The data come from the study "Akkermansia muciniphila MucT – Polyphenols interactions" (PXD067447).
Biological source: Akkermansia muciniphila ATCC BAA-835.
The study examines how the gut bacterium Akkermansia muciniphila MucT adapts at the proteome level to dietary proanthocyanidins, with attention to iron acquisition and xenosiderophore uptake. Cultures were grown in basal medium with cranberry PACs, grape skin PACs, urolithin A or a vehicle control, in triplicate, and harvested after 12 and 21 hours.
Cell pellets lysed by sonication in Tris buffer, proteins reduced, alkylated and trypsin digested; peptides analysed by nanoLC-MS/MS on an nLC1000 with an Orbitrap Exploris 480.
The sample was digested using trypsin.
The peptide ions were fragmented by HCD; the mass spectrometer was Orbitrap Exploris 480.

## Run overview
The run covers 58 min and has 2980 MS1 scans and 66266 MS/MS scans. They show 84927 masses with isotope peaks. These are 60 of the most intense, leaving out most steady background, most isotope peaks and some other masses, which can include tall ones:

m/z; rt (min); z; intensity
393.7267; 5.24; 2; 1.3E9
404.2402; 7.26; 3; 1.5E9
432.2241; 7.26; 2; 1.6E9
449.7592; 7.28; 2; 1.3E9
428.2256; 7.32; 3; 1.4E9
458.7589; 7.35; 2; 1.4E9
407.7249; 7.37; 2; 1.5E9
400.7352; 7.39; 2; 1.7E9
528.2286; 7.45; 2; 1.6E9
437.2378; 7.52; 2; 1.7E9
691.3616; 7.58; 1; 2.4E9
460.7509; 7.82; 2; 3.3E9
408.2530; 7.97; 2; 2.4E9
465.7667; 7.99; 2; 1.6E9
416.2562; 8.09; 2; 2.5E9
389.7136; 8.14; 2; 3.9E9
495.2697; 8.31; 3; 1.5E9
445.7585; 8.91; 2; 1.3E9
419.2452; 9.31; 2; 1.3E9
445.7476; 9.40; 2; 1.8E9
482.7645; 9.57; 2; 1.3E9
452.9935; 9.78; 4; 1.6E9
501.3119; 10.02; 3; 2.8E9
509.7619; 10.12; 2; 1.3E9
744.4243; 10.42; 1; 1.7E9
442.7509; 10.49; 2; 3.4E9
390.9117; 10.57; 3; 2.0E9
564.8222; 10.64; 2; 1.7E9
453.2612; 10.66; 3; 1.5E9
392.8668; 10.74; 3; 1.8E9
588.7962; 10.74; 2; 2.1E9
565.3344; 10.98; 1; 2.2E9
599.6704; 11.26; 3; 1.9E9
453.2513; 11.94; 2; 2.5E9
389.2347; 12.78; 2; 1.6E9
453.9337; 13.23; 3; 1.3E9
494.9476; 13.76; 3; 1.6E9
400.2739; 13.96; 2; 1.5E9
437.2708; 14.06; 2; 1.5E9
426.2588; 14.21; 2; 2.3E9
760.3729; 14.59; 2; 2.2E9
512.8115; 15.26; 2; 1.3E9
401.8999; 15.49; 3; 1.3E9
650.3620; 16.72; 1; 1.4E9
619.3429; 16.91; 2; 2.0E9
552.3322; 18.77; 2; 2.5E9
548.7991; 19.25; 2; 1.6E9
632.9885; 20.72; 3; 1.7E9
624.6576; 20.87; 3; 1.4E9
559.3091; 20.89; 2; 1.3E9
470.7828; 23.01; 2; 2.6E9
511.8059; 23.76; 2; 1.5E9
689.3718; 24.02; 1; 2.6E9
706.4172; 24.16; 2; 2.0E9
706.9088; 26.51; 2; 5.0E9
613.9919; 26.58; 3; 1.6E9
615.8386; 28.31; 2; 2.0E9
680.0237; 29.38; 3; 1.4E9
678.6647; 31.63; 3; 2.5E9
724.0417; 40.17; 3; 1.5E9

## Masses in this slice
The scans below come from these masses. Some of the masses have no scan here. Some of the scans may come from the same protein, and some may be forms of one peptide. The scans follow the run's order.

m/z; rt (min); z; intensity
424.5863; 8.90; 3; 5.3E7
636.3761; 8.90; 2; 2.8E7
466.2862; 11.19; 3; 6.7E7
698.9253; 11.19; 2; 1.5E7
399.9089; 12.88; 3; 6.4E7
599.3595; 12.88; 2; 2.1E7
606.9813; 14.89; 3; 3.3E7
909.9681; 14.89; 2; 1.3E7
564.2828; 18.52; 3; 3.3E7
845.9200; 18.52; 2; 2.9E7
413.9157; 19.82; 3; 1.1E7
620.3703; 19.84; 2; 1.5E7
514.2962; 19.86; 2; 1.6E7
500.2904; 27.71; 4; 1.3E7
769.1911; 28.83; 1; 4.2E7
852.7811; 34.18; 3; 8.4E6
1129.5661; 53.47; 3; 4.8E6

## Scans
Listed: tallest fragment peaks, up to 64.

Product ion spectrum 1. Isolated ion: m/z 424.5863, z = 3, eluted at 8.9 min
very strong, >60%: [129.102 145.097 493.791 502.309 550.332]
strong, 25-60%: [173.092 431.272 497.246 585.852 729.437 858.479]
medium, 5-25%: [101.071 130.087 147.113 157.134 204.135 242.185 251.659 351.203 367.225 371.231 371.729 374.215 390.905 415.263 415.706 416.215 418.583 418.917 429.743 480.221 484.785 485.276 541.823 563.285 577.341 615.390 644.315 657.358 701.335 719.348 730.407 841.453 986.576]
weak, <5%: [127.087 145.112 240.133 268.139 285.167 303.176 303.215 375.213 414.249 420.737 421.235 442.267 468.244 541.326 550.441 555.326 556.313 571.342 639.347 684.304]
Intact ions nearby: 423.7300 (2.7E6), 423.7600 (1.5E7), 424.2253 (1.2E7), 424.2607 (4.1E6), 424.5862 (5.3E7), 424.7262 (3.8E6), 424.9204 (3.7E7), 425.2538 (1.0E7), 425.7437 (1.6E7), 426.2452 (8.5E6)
Annotated peaks: 147.113 is y1 +K, 303.215 is y2 +R, 431.272 is y3 +Q, 502.309 is y4 +A, 251.659 is y4(2+), 615.390 is y5 +L, 729.437 is y6 +N, 858.479 is y7 +E, 429.743 is y7(2+), 986.576 is y8 +K, 493.791 is y8(2+), 550.332 is y9(2+) +L, 367.225 is y9(3+), 585.852 is y10(2+) +A, 390.905 is y10(3+), 173.092 is b2 +TA, 657.358 is b6, 485.276 is b9(2+) +LAQ, 129.102 is y1-18, 130.087 is y1-17, 414.249 is y3-17, 841.453 is y7-17, 420.737 is y7-18(2+), 484.785 is y8-18(2+), 541.326 is y9-18(2+), 541.823 is y9-17(2+), 577.341 is y10-17(2+), 639.347 is b6-18, 145.097 is a2, 418.583 is precursor-18(3+), 242.185 is internal LK, 285.167 is internal QR, 371.231 is internal LKE, 442.267 is internal ALKE, 101.071 is Imm-Q, 418.917 is precursor-18(3+)+i, 421.235 is y7-18(2+)+i
Best match: TALKENLAQRK (confident, 99%)
From: Trigger factor (tig, B2UQZ3)

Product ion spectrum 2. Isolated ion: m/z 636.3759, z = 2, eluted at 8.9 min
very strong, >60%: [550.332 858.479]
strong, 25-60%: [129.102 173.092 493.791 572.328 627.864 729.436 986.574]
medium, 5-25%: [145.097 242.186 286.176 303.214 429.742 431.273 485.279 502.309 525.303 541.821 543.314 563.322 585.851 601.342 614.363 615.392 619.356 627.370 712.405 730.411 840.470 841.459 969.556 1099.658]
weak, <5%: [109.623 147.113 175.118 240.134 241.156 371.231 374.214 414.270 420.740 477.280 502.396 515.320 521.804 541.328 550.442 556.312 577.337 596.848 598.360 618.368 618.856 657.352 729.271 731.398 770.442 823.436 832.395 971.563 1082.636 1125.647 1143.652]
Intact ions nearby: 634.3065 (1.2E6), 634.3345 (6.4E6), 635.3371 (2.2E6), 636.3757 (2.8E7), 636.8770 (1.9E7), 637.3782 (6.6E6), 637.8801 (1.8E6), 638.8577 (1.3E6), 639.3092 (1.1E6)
Same neutral mass as scan 1, at another charge and at about the same time. Shared peaks include that scan's y5, y6, y7, y7(2+), y8, y8(2+), y9(2+) and y10(2+).
Annotated peaks: 147.113 is y1 +K, 303.214 is y2 +R, 431.273 is y3 +Q, 502.309 is y4 +A, 615.392 is y5 +L, 729.436 is y6 +N, 858.479 is y7 +E, 429.742 is y7(2+), 986.574 is y8 +K, 493.791 is y8(2+), 1099.658 is y9 +L, 550.332 is y9(2+), 585.851 is y10(2+) +A, 173.092 is b2 +TA, 286.176 is b3 +L, 414.270 is b4 +K, 543.314 is b5 +E, 657.352 is b6 +N, 770.442 is b7 +L, 1125.647 is b10 +AQR, 563.322 is b10(2+), 129.102 is y1-18, 712.405 is y6-17, 840.470 is y7-18, 841.459 is y7-17, 420.740 is y7-18(2+), 969.556 is y8-17, 1082.636 is y9-17, 541.328 is y9-18(2+), 541.821 is y9-17(2+), 577.337 is y10-17(2+), 525.303 is b5-18, 145.097 is a2, 515.320 is a5, 627.370 is precursor-18(2+), 627.864 is precursor-17(2+), 242.186 is internal LK, 371.231 is internal LKE
Best match: TALKENLAQRK (confident, 99%)
From: Trigger factor (tig, B2UQZ3)

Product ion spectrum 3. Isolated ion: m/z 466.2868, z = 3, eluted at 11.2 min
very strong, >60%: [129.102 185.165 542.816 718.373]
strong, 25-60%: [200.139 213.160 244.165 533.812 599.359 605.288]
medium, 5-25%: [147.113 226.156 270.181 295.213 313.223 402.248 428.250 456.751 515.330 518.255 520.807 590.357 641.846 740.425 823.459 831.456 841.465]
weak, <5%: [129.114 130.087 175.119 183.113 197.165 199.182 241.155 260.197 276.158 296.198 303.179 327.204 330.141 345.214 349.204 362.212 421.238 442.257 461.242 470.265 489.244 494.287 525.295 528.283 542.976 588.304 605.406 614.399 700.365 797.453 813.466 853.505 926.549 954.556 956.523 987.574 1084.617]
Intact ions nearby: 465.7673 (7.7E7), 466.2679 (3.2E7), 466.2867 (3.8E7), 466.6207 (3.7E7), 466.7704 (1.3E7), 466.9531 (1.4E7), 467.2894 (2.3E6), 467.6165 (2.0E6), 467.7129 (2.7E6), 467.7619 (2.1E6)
Annotated peaks: 147.113 is y1 +K, 244.165 is y2 +P, 345.214 is y3 +T, 987.574 is y9, 494.287 is y9(2+), 1084.617 is y10 +P, 542.816 is y10(2+), 362.212 is y10(3+), 599.359 is y11(2+) +L, 200.139 is b2 +AK, 313.223 is b3 +L, 129.102 is y1-18, 130.087 is y1-17, 226.156 is y2-18, 327.204 is y3-18, 533.812 is y10-18(2+), 590.357 is y11-18(2+), 183.113 is b2-17, 295.213 is b3-18, 296.198 is b3-17, 129.114 is Imm-R
Best match: AKLPGFRPGKTPK (confident, 99%)
From: Trigger factor (tig, B2UQZ3)
Likely also present: VILSGGQEK [z=2] - 213.160 is b2, 518.255 is y5, 605.288 is y6, 718.373 is y7, 831.456 is y8

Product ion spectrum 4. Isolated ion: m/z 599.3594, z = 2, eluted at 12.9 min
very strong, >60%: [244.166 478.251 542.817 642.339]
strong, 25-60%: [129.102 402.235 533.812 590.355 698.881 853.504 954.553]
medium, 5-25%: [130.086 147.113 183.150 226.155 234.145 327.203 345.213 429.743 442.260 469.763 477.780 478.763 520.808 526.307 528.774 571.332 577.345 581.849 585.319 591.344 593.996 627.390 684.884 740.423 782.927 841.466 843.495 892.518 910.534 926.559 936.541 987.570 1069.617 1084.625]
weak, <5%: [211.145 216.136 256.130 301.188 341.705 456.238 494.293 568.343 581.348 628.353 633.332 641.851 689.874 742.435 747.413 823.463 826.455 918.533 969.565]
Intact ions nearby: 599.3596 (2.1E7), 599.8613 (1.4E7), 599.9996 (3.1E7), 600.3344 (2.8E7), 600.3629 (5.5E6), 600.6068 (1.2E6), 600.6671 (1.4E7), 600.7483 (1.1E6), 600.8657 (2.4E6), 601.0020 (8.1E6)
Relative to scan 3, this peptide measures about 199.13 Da lighter. Shared peaks include scan 3's y1, y2, y3, y9, y9(2+), y10 and y10(2+).
Annotated peaks: 147.113 is y1 +K, 244.166 is y2 +P, 345.213 is y3 +T, 987.570 is y9, 494.293 is y9(2+), 1084.625 is y10 +P, 542.817 is y10(2+), 211.145 is b2 +LP, 571.332 is b5 +GFR, 853.504 is b8 +PGK, 954.553 is b9 +T, 477.780 is b9(2+), 526.307 is b10(2+) +P, 129.102 is y1-18, 130.086 is y1-17, 226.155 is y2-18, 327.203 is y3-18, 969.565 is y9-18, 533.812 is y10-18(2+), 936.541 is b9-18, 183.150 is a2, 926.559 is a9, 590.355 is precursor-18(2+)
Best match: LPGFRPGKTPK (confident, 99%)
From: Trigger factor (tig, B2UQZ3)

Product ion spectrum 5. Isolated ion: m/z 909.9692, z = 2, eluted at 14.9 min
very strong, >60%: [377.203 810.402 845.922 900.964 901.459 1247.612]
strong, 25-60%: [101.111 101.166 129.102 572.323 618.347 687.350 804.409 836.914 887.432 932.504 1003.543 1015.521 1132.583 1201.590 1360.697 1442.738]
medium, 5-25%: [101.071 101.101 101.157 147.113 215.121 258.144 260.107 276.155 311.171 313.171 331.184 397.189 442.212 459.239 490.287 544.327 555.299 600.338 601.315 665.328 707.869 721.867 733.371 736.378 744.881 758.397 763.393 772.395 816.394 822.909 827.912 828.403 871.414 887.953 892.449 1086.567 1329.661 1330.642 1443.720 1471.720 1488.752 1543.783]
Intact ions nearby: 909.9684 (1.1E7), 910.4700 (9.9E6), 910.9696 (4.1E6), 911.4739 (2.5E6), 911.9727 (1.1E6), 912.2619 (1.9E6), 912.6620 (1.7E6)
Annotated peaks: 147.113 is y1 +K, 276.155 is y2 +E, 377.203 is y3 +T, 490.287 is y4 +I, 618.347 is y5 +Q, 733.371 is y6 +D, 804.409 is y7 +A, 932.504 is y8 +K, 1003.543 is y9 +A, 1132.583 is y10 +E, 1247.612 is y11 +D, 1360.697 is y12 +I, 1488.752 is y13 +Q, 744.881 is y13(2+), 810.402 is y14(2+) +M, 845.922 is y15(2+) +A, 459.239 is b4, 572.323 is b5 +I, 687.350 is b6 +D, 816.394 is b7 +E, 887.432 is b8 +A, 1015.521 is b9 +K, 1086.567 is b10 +A, 1201.590 is b11 +D, 665.328 is b12(2+) +Q, 1442.738 is b13 +I, 721.867 is b13(2+), 1543.783 is b14 +T, 772.395 is b14(2+), 836.914 is b15(2+) +E, 129.102 is y1-18, 258.144 is y2-18, 600.338 is y5-18, 601.315 is y5-17, 1471.720 is y13-17, 313.171 is b3-18, 442.212 is b4-17, 555.299 is b5-17, 763.393 is b14-18(2+), 827.912 is b15-18(2+), 828.403 is b15-17(2+), 544.327 is a5, 900.964 is precursor-18(2+), 901.459 is precursor-17(2+), 260.107 is internal MQ, 101.071 is Imm-Q
Best match: KAMQIDEAKADQITEK (confident, 99%)
From: Trigger factor (tig, B2UQZ3)

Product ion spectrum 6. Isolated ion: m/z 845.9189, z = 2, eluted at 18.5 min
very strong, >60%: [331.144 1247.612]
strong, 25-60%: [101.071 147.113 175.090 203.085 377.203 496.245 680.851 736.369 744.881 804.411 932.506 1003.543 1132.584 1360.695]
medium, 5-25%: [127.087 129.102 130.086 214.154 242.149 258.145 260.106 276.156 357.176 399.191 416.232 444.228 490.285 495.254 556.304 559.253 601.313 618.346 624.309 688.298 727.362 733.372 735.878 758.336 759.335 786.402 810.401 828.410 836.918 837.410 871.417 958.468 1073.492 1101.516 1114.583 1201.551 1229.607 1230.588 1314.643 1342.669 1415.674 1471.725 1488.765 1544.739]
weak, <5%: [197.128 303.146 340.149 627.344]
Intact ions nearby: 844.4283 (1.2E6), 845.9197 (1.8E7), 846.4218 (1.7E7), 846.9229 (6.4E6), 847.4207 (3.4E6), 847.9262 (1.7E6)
Against scan 5, the neutral mass is about 128.10 Da lighter. The peaks in common include scan 5's y8, y9, y10, y11, y12, y13, y13(2+) and y14(2+). Moved by the same mass: scan 5's b4 to 331.144 (b3 here), b5 to 444.228 (b4 here), b6 to 559.253 (b5 here), b7 to 688.298 (b6 here), b8 to 759.335 (b7 here).
Annotated peaks: 147.113 is y1 +K, 276.156 is y2 +E, 377.203 is y3 +T, 490.285 is y4 +I, 618.346 is y5 +Q, 733.372 is y6 +D, 804.411 is y7 +A, 932.506 is y8 +K, 1003.543 is y9 +A, 1132.584 is y10 +E, 1247.612 is y11 +D, 624.309 is y11(2+), 1360.695 is y12 +I, 680.851 is y12(2+), 1488.765 is y13 +Q, 744.881 is y13(2+), 810.401 is y14(2+) +M, 203.085 is b2 +AM, 331.144 is b3 +Q, 444.228 is b4 +I, 559.253 is b5 +D, 688.298 is b6 +E, 759.335 is b7 +A, 958.468 is b9 +KA, 1073.492 is b10 +D, 1201.551 is b11 +Q, 1314.643 is b12 +I, 1415.674 is b13 +T, 1544.739 is b14 +E, 129.102 is y1-18, 130.086 is y1-17, 258.145 is y2-18, 601.313 is y5-17, 786.402 is y7-18, 1114.583 is y10-18, 1229.607 is y11-18, 1230.588 is y11-17, 1471.725 is y13-17, 735.878 is y13-18(2+), 736.369 is y13-17(2+), 175.090 is a2, 303.146 is a3, 416.232 is a4, 836.918 is precursor-18(2+), 837.410 is precursor-17(2+), 214.154 is internal QI-28, 242.149 is internal QI, 260.106 is internal MQ, 357.176 is internal QID, 101.071 is Imm-Q
Best match: AMQIDEAKADQITEK (confident, 99%)
From: Trigger factor (tig, B2UQZ3)

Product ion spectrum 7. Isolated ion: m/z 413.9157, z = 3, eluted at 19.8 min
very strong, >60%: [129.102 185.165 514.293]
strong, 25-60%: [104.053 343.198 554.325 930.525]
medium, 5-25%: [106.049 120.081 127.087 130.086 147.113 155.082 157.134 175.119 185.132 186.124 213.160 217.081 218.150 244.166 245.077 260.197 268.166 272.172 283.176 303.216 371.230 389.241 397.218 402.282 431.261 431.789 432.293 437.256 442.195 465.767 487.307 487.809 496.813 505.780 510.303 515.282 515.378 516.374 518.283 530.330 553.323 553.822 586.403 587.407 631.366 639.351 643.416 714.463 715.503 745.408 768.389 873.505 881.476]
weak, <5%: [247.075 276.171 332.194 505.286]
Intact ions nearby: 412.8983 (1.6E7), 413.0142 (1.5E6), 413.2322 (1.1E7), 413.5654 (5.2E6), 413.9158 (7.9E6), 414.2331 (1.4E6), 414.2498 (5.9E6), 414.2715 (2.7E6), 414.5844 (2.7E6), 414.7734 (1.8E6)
Annotated peaks: 147.113 is y1 +K, 260.197 is y2 +L, 389.241 is y3 +E, 518.283 is y4 +E, 631.366 is y5 +L, 745.408 is y6 +N, 873.505 is y7 +K, 437.256 is y7(2+), 930.525 is y8 +G, 465.767 is y8(2+), 514.293 is y9(2+) +P, 343.198 is y9(3+), 213.160 is b2 +VL, 129.102 is y1-18, 130.086 is y1-17, 371.230 is y3-18, 505.286 is y9-18(2+), 505.780 is y9-17(2+), 185.165 is a2, 127.087 is internal PG-28, 155.082 is internal PG, 186.124 is internal GK, 268.166 is internal LPG, 283.176 is internal PGK, 397.218 is internal PGKN, 510.303 is internal PGKNL
Best match: VLPGKNLEELK (confident, 99%)
From: Trigger factor (tig, B2UQZ3)

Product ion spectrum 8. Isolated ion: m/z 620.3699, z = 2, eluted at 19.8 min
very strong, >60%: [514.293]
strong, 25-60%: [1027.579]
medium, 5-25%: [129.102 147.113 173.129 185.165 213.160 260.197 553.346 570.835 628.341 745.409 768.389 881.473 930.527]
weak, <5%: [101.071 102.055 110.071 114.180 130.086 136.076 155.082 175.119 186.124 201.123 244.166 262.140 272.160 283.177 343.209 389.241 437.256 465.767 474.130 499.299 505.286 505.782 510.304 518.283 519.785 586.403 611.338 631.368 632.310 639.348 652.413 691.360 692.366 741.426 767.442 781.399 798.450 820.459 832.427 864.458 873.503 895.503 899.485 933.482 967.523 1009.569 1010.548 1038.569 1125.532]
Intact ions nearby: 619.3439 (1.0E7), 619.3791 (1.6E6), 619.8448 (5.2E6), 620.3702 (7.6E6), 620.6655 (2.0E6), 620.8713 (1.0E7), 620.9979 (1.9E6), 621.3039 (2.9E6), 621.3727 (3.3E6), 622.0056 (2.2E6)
Same neutral mass as scan 7, at another charge and at about the same time. Shared peaks include that scan's y4, y5, y6, y7, y7(2+), y8, y8(2+) and y9(2+).
Annotated peaks: 147.113 is y1 +K, 260.197 is y2 +L, 389.241 is y3 +E, 518.283 is y4 +E, 631.368 is y5 +L, 745.409 is y6 +N, 873.503 is y7 +K, 437.256 is y7(2+), 930.527 is y8 +G, 465.767 is y8(2+), 1027.579 is y9 +P, 514.293 is y9(2+), 570.835 is y10(2+) +L, 213.160 is b2 +VL, 129.102 is y1-18, 130.086 is y1-17, 1009.569 is y9-18, 1010.548 is y9-17, 505.286 is y9-18(2+), 505.782 is y9-17(2+), 185.165 is a2, 155.082 is internal PG, 186.124 is internal GK, 283.177 is internal PGK, 510.304 is internal PGKNL, 639.348 is internal PGKNLE, 102.055 is Imm-E
Best match: VLPGKNLEELK (confident, 99%)
From: Trigger factor (tig, B2UQZ3)
Likely also present: RLSAAELGQTSIHYQGK [z=3] - 499.299 is b5, 628.341 is b6, 741.426 is b7, 798.450 is b8, 832.427 is y7, 933.482 is y8

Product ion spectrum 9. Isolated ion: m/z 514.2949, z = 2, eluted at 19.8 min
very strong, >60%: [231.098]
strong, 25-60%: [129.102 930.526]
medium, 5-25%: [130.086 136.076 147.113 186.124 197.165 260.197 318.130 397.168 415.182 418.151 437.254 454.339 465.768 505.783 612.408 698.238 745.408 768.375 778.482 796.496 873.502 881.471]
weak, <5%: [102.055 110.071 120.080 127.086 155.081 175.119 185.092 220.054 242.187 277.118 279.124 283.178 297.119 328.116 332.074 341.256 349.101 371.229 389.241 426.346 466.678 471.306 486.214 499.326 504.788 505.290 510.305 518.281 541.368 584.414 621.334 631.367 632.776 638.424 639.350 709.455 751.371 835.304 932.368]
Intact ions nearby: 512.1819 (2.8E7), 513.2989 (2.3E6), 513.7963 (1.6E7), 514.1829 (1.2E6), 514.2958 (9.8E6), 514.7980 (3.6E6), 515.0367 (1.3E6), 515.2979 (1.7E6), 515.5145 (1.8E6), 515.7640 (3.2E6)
Compared with scan 8, this peptide measures about 212.15 Da lighter. The peaks in common include that scan's y3, y4, y5, y6, y7, y7(2+), y8 and y8(2+).
Annotated peaks: 147.113 is y1 +K, 260.197 is y2 +L, 389.241 is y3 +E, 518.281 is y4 +E, 631.367 is y5 +L, 745.408 is y6 +N, 873.502 is y7 +K, 437.254 is y7(2+), 930.526 is y8 +G, 465.768 is y8(2+), 155.081 is b2 +PG, 283.178 is b3 +K, 510.305 is b5 +NL, 639.350 is b6 +E, 768.375 is b7 +E, 881.471 is b8 +L, 129.102 is y1-18, 130.086 is y1-17, 242.187 is y2-18, 371.229 is y3-18, 621.334 is b6-18, 751.371 is b7-17, 127.086 is a2, 505.290 is precursor-18(2+), 505.783 is precursor-17(2+), 102.055 is Imm-E
Best match: PGKNLEELK (confident, 99%)
From: Trigger factor (tig, B2UQZ3)

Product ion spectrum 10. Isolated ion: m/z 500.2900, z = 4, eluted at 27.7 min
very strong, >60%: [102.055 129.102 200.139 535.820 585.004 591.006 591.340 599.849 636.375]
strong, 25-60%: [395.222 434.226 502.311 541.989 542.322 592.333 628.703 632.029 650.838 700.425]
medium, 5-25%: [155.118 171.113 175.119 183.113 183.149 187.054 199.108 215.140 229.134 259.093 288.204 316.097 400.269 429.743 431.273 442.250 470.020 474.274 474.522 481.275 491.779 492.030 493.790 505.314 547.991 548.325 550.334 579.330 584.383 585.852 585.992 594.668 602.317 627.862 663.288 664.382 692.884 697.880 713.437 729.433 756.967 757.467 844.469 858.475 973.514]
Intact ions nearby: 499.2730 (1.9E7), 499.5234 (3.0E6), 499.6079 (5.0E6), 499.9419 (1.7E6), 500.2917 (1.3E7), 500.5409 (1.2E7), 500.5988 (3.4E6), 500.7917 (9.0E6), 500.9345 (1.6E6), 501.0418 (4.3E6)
Relative to scan 2, this peptide measures about 726.39 Da heavier. The peaks in common include scan 2's y3, y4, y6, y7, y7(2+), y8(2+), y9(2+) and y10(2+).
Annotated peaks: 431.273 is y3 +QRK, 502.311 is y4 +A, 729.433 is y6 +NL, 858.475 is y7 +E, 429.743 is y7(2+), 493.790 is y8(2+) +K, 550.334 is y9(2+) +L, 585.852 is y10(2+) +A, 636.375 is y11(2+) +T, 700.425 is y12(2+) +K, 756.967 is y13(2+) +L, 547.991 is y14(3+) +E, 591.006 is y15(3+) +E, 628.703 is y16(3+) +L, 129.102 is y1-18, 627.862 is y11-17(2+), 200.139 is a2, 102.055 is Imm-E, 548.325 is y14(3+)+i, 591.340 is y15(3+)+i, 757.467 is y13(2+)+i
Best match: NLEELKTALKENLAQRK (confident, 99%)
From: Trigger factor (tig, B2UQZ3)

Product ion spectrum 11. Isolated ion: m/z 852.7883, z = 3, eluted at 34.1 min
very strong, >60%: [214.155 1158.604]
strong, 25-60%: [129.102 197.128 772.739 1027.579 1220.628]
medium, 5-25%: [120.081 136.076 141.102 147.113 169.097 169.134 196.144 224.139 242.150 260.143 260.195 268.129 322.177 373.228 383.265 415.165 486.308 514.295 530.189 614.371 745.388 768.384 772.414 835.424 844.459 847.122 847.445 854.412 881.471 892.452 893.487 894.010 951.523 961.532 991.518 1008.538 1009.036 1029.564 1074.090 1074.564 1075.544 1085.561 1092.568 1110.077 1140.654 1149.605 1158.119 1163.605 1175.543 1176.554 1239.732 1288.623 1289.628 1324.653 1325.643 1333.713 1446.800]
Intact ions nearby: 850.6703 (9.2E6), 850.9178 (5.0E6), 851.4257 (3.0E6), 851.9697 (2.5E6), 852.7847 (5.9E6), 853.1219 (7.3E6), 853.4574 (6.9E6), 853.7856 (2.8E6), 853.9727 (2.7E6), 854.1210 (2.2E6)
Relative to scan 7, this peptide measures about 1316.62 Da heavier. Recurring here: scan 7's y1, y2 and y9(2+).
Annotated peaks: 147.113 is y1 +K, 260.195 is y2 +L, 1027.579 is y9, 514.295 is y9(2+), 1140.654 is y10 +L, 1239.732 is y11 +V, 1008.538 is y18(2+), 242.150 is b2 +QL, 129.102 is y1-18, 224.139 is b2-18, 322.177 is b3-17, 1075.544 is b20-18(2+), 214.155 is a2, 415.165 is internal PAMD, 530.189 is internal PAMDD, 120.081 is Imm-F
Best match: QLPAMDDAFAEKVLPGKNLEELK (probable, 90%)
From: Trigger factor (tig, B2UQZ3)
Likely also present: MKLLGATVFPIESGSR [z=2] - 260.143 is b2, 373.228 is b3, 486.308 is b4, 614.371 is b6, 745.388 is y7, 892.452 is y8, 991.518 is y9, 1092.568 is y10, 1163.605 is y11, 1220.628 is y12, 1333.713 is y13, 1446.800 is y14

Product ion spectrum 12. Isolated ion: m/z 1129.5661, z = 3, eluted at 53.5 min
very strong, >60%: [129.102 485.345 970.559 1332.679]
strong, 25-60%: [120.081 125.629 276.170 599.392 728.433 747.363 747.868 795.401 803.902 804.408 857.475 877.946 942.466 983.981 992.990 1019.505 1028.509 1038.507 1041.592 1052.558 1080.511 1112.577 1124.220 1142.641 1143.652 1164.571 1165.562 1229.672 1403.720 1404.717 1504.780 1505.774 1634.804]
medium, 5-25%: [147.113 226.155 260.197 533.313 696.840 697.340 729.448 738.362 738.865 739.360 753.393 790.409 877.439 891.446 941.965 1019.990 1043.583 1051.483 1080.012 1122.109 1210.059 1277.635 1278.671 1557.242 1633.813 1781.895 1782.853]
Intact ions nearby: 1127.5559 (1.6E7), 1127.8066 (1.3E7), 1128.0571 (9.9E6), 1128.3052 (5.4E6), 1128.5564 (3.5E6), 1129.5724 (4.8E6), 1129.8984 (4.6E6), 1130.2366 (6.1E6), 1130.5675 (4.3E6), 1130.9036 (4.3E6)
Annotated peaks: 147.113 is y1 +K, 260.197 is y2 +L, 485.345 is y4 +PK, 599.392 is y5 +N, 728.433 is y6 +E, 857.475 is y7 +E, 970.559 is y8 +L, 1041.592 is y9 +A, 1142.641 is y10 +T, 1229.672 is y11 +S, 1332.679 is y12 +C, 1403.720 is y13 +A, 1504.780 is y14 +T, 1633.813 is y15 +E, 276.170 is b2 +FK, 533.313 is b4 +KE, 1051.483 is b8, 1164.571 is b9 +L, 1277.635 is b10 +L, 696.840 is b11(2+) +D, 747.363 is b12(2+) +T, 803.902 is b13(2+) +L, 877.439 is b14(2+) +F, 941.965 is b15(2+) +E, 129.102 is y1-18, 738.362 is b12-18(2+), 795.401 is b13-17(2+), 983.981 is b16-17(2+), 1019.505 is b17-17(2+), 226.155 is internal PK, 120.081 is Imm-F, 697.340 is b11(2+)+i, 738.865 is b12-18(2+)+i, 739.360 is b12-18(2+)+2i, 747.868 is b12(2+)+i, 804.408 is b13(2+)+i, 877.946 is b14(2+)+i, 1143.652 is y10+i, 1404.717 is y13+i, 1505.774 is y14+i, 1634.804 is y15+i
Best match: FKKEMEEELLDTLFETACSTALEENPKLK (confident, 99%)
From: Trigger factor (tig, B2UQZ3)

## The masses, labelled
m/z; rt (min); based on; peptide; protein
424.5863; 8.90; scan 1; TALKENLAQRK; tig
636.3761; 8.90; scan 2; TALKENLAQRK; tig
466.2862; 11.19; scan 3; AKLPGFRPGKTPK; tig
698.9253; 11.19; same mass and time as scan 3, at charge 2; AKLPGFRPGKTPK; tig
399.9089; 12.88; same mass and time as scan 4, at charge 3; LPGFRPGKTPK; tig
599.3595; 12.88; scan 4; LPGFRPGKTPK; tig
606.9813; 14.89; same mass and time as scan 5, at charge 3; KAMQIDEAKADQITEK; tig
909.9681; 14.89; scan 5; KAMQIDEAKADQITEK; tig
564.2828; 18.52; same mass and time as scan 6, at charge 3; AMQIDEAKADQITEK; tig
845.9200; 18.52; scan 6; AMQIDEAKADQITEK; tig
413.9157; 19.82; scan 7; VLPGKNLEELK; tig
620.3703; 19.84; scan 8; VLPGKNLEELK; tig
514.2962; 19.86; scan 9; PGKNLEELK; tig
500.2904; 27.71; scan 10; NLEELKTALKENLAQRK; tig
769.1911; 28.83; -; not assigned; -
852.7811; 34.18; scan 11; QLPAMDDAFAEKVLPGKNLEELK; tig
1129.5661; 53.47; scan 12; FKKEMEEELLDTLFETACSTALEENPKLK; tig

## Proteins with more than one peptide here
- Scans 1, 2, 3, 4, 5, 6, 7, 8, 9, 10, 11 and 12: 10 peptides of Trigger factor (tig, B2UQZ3). These scans cover residues 39-51, 58-86 and 253-301 of its 436 residues.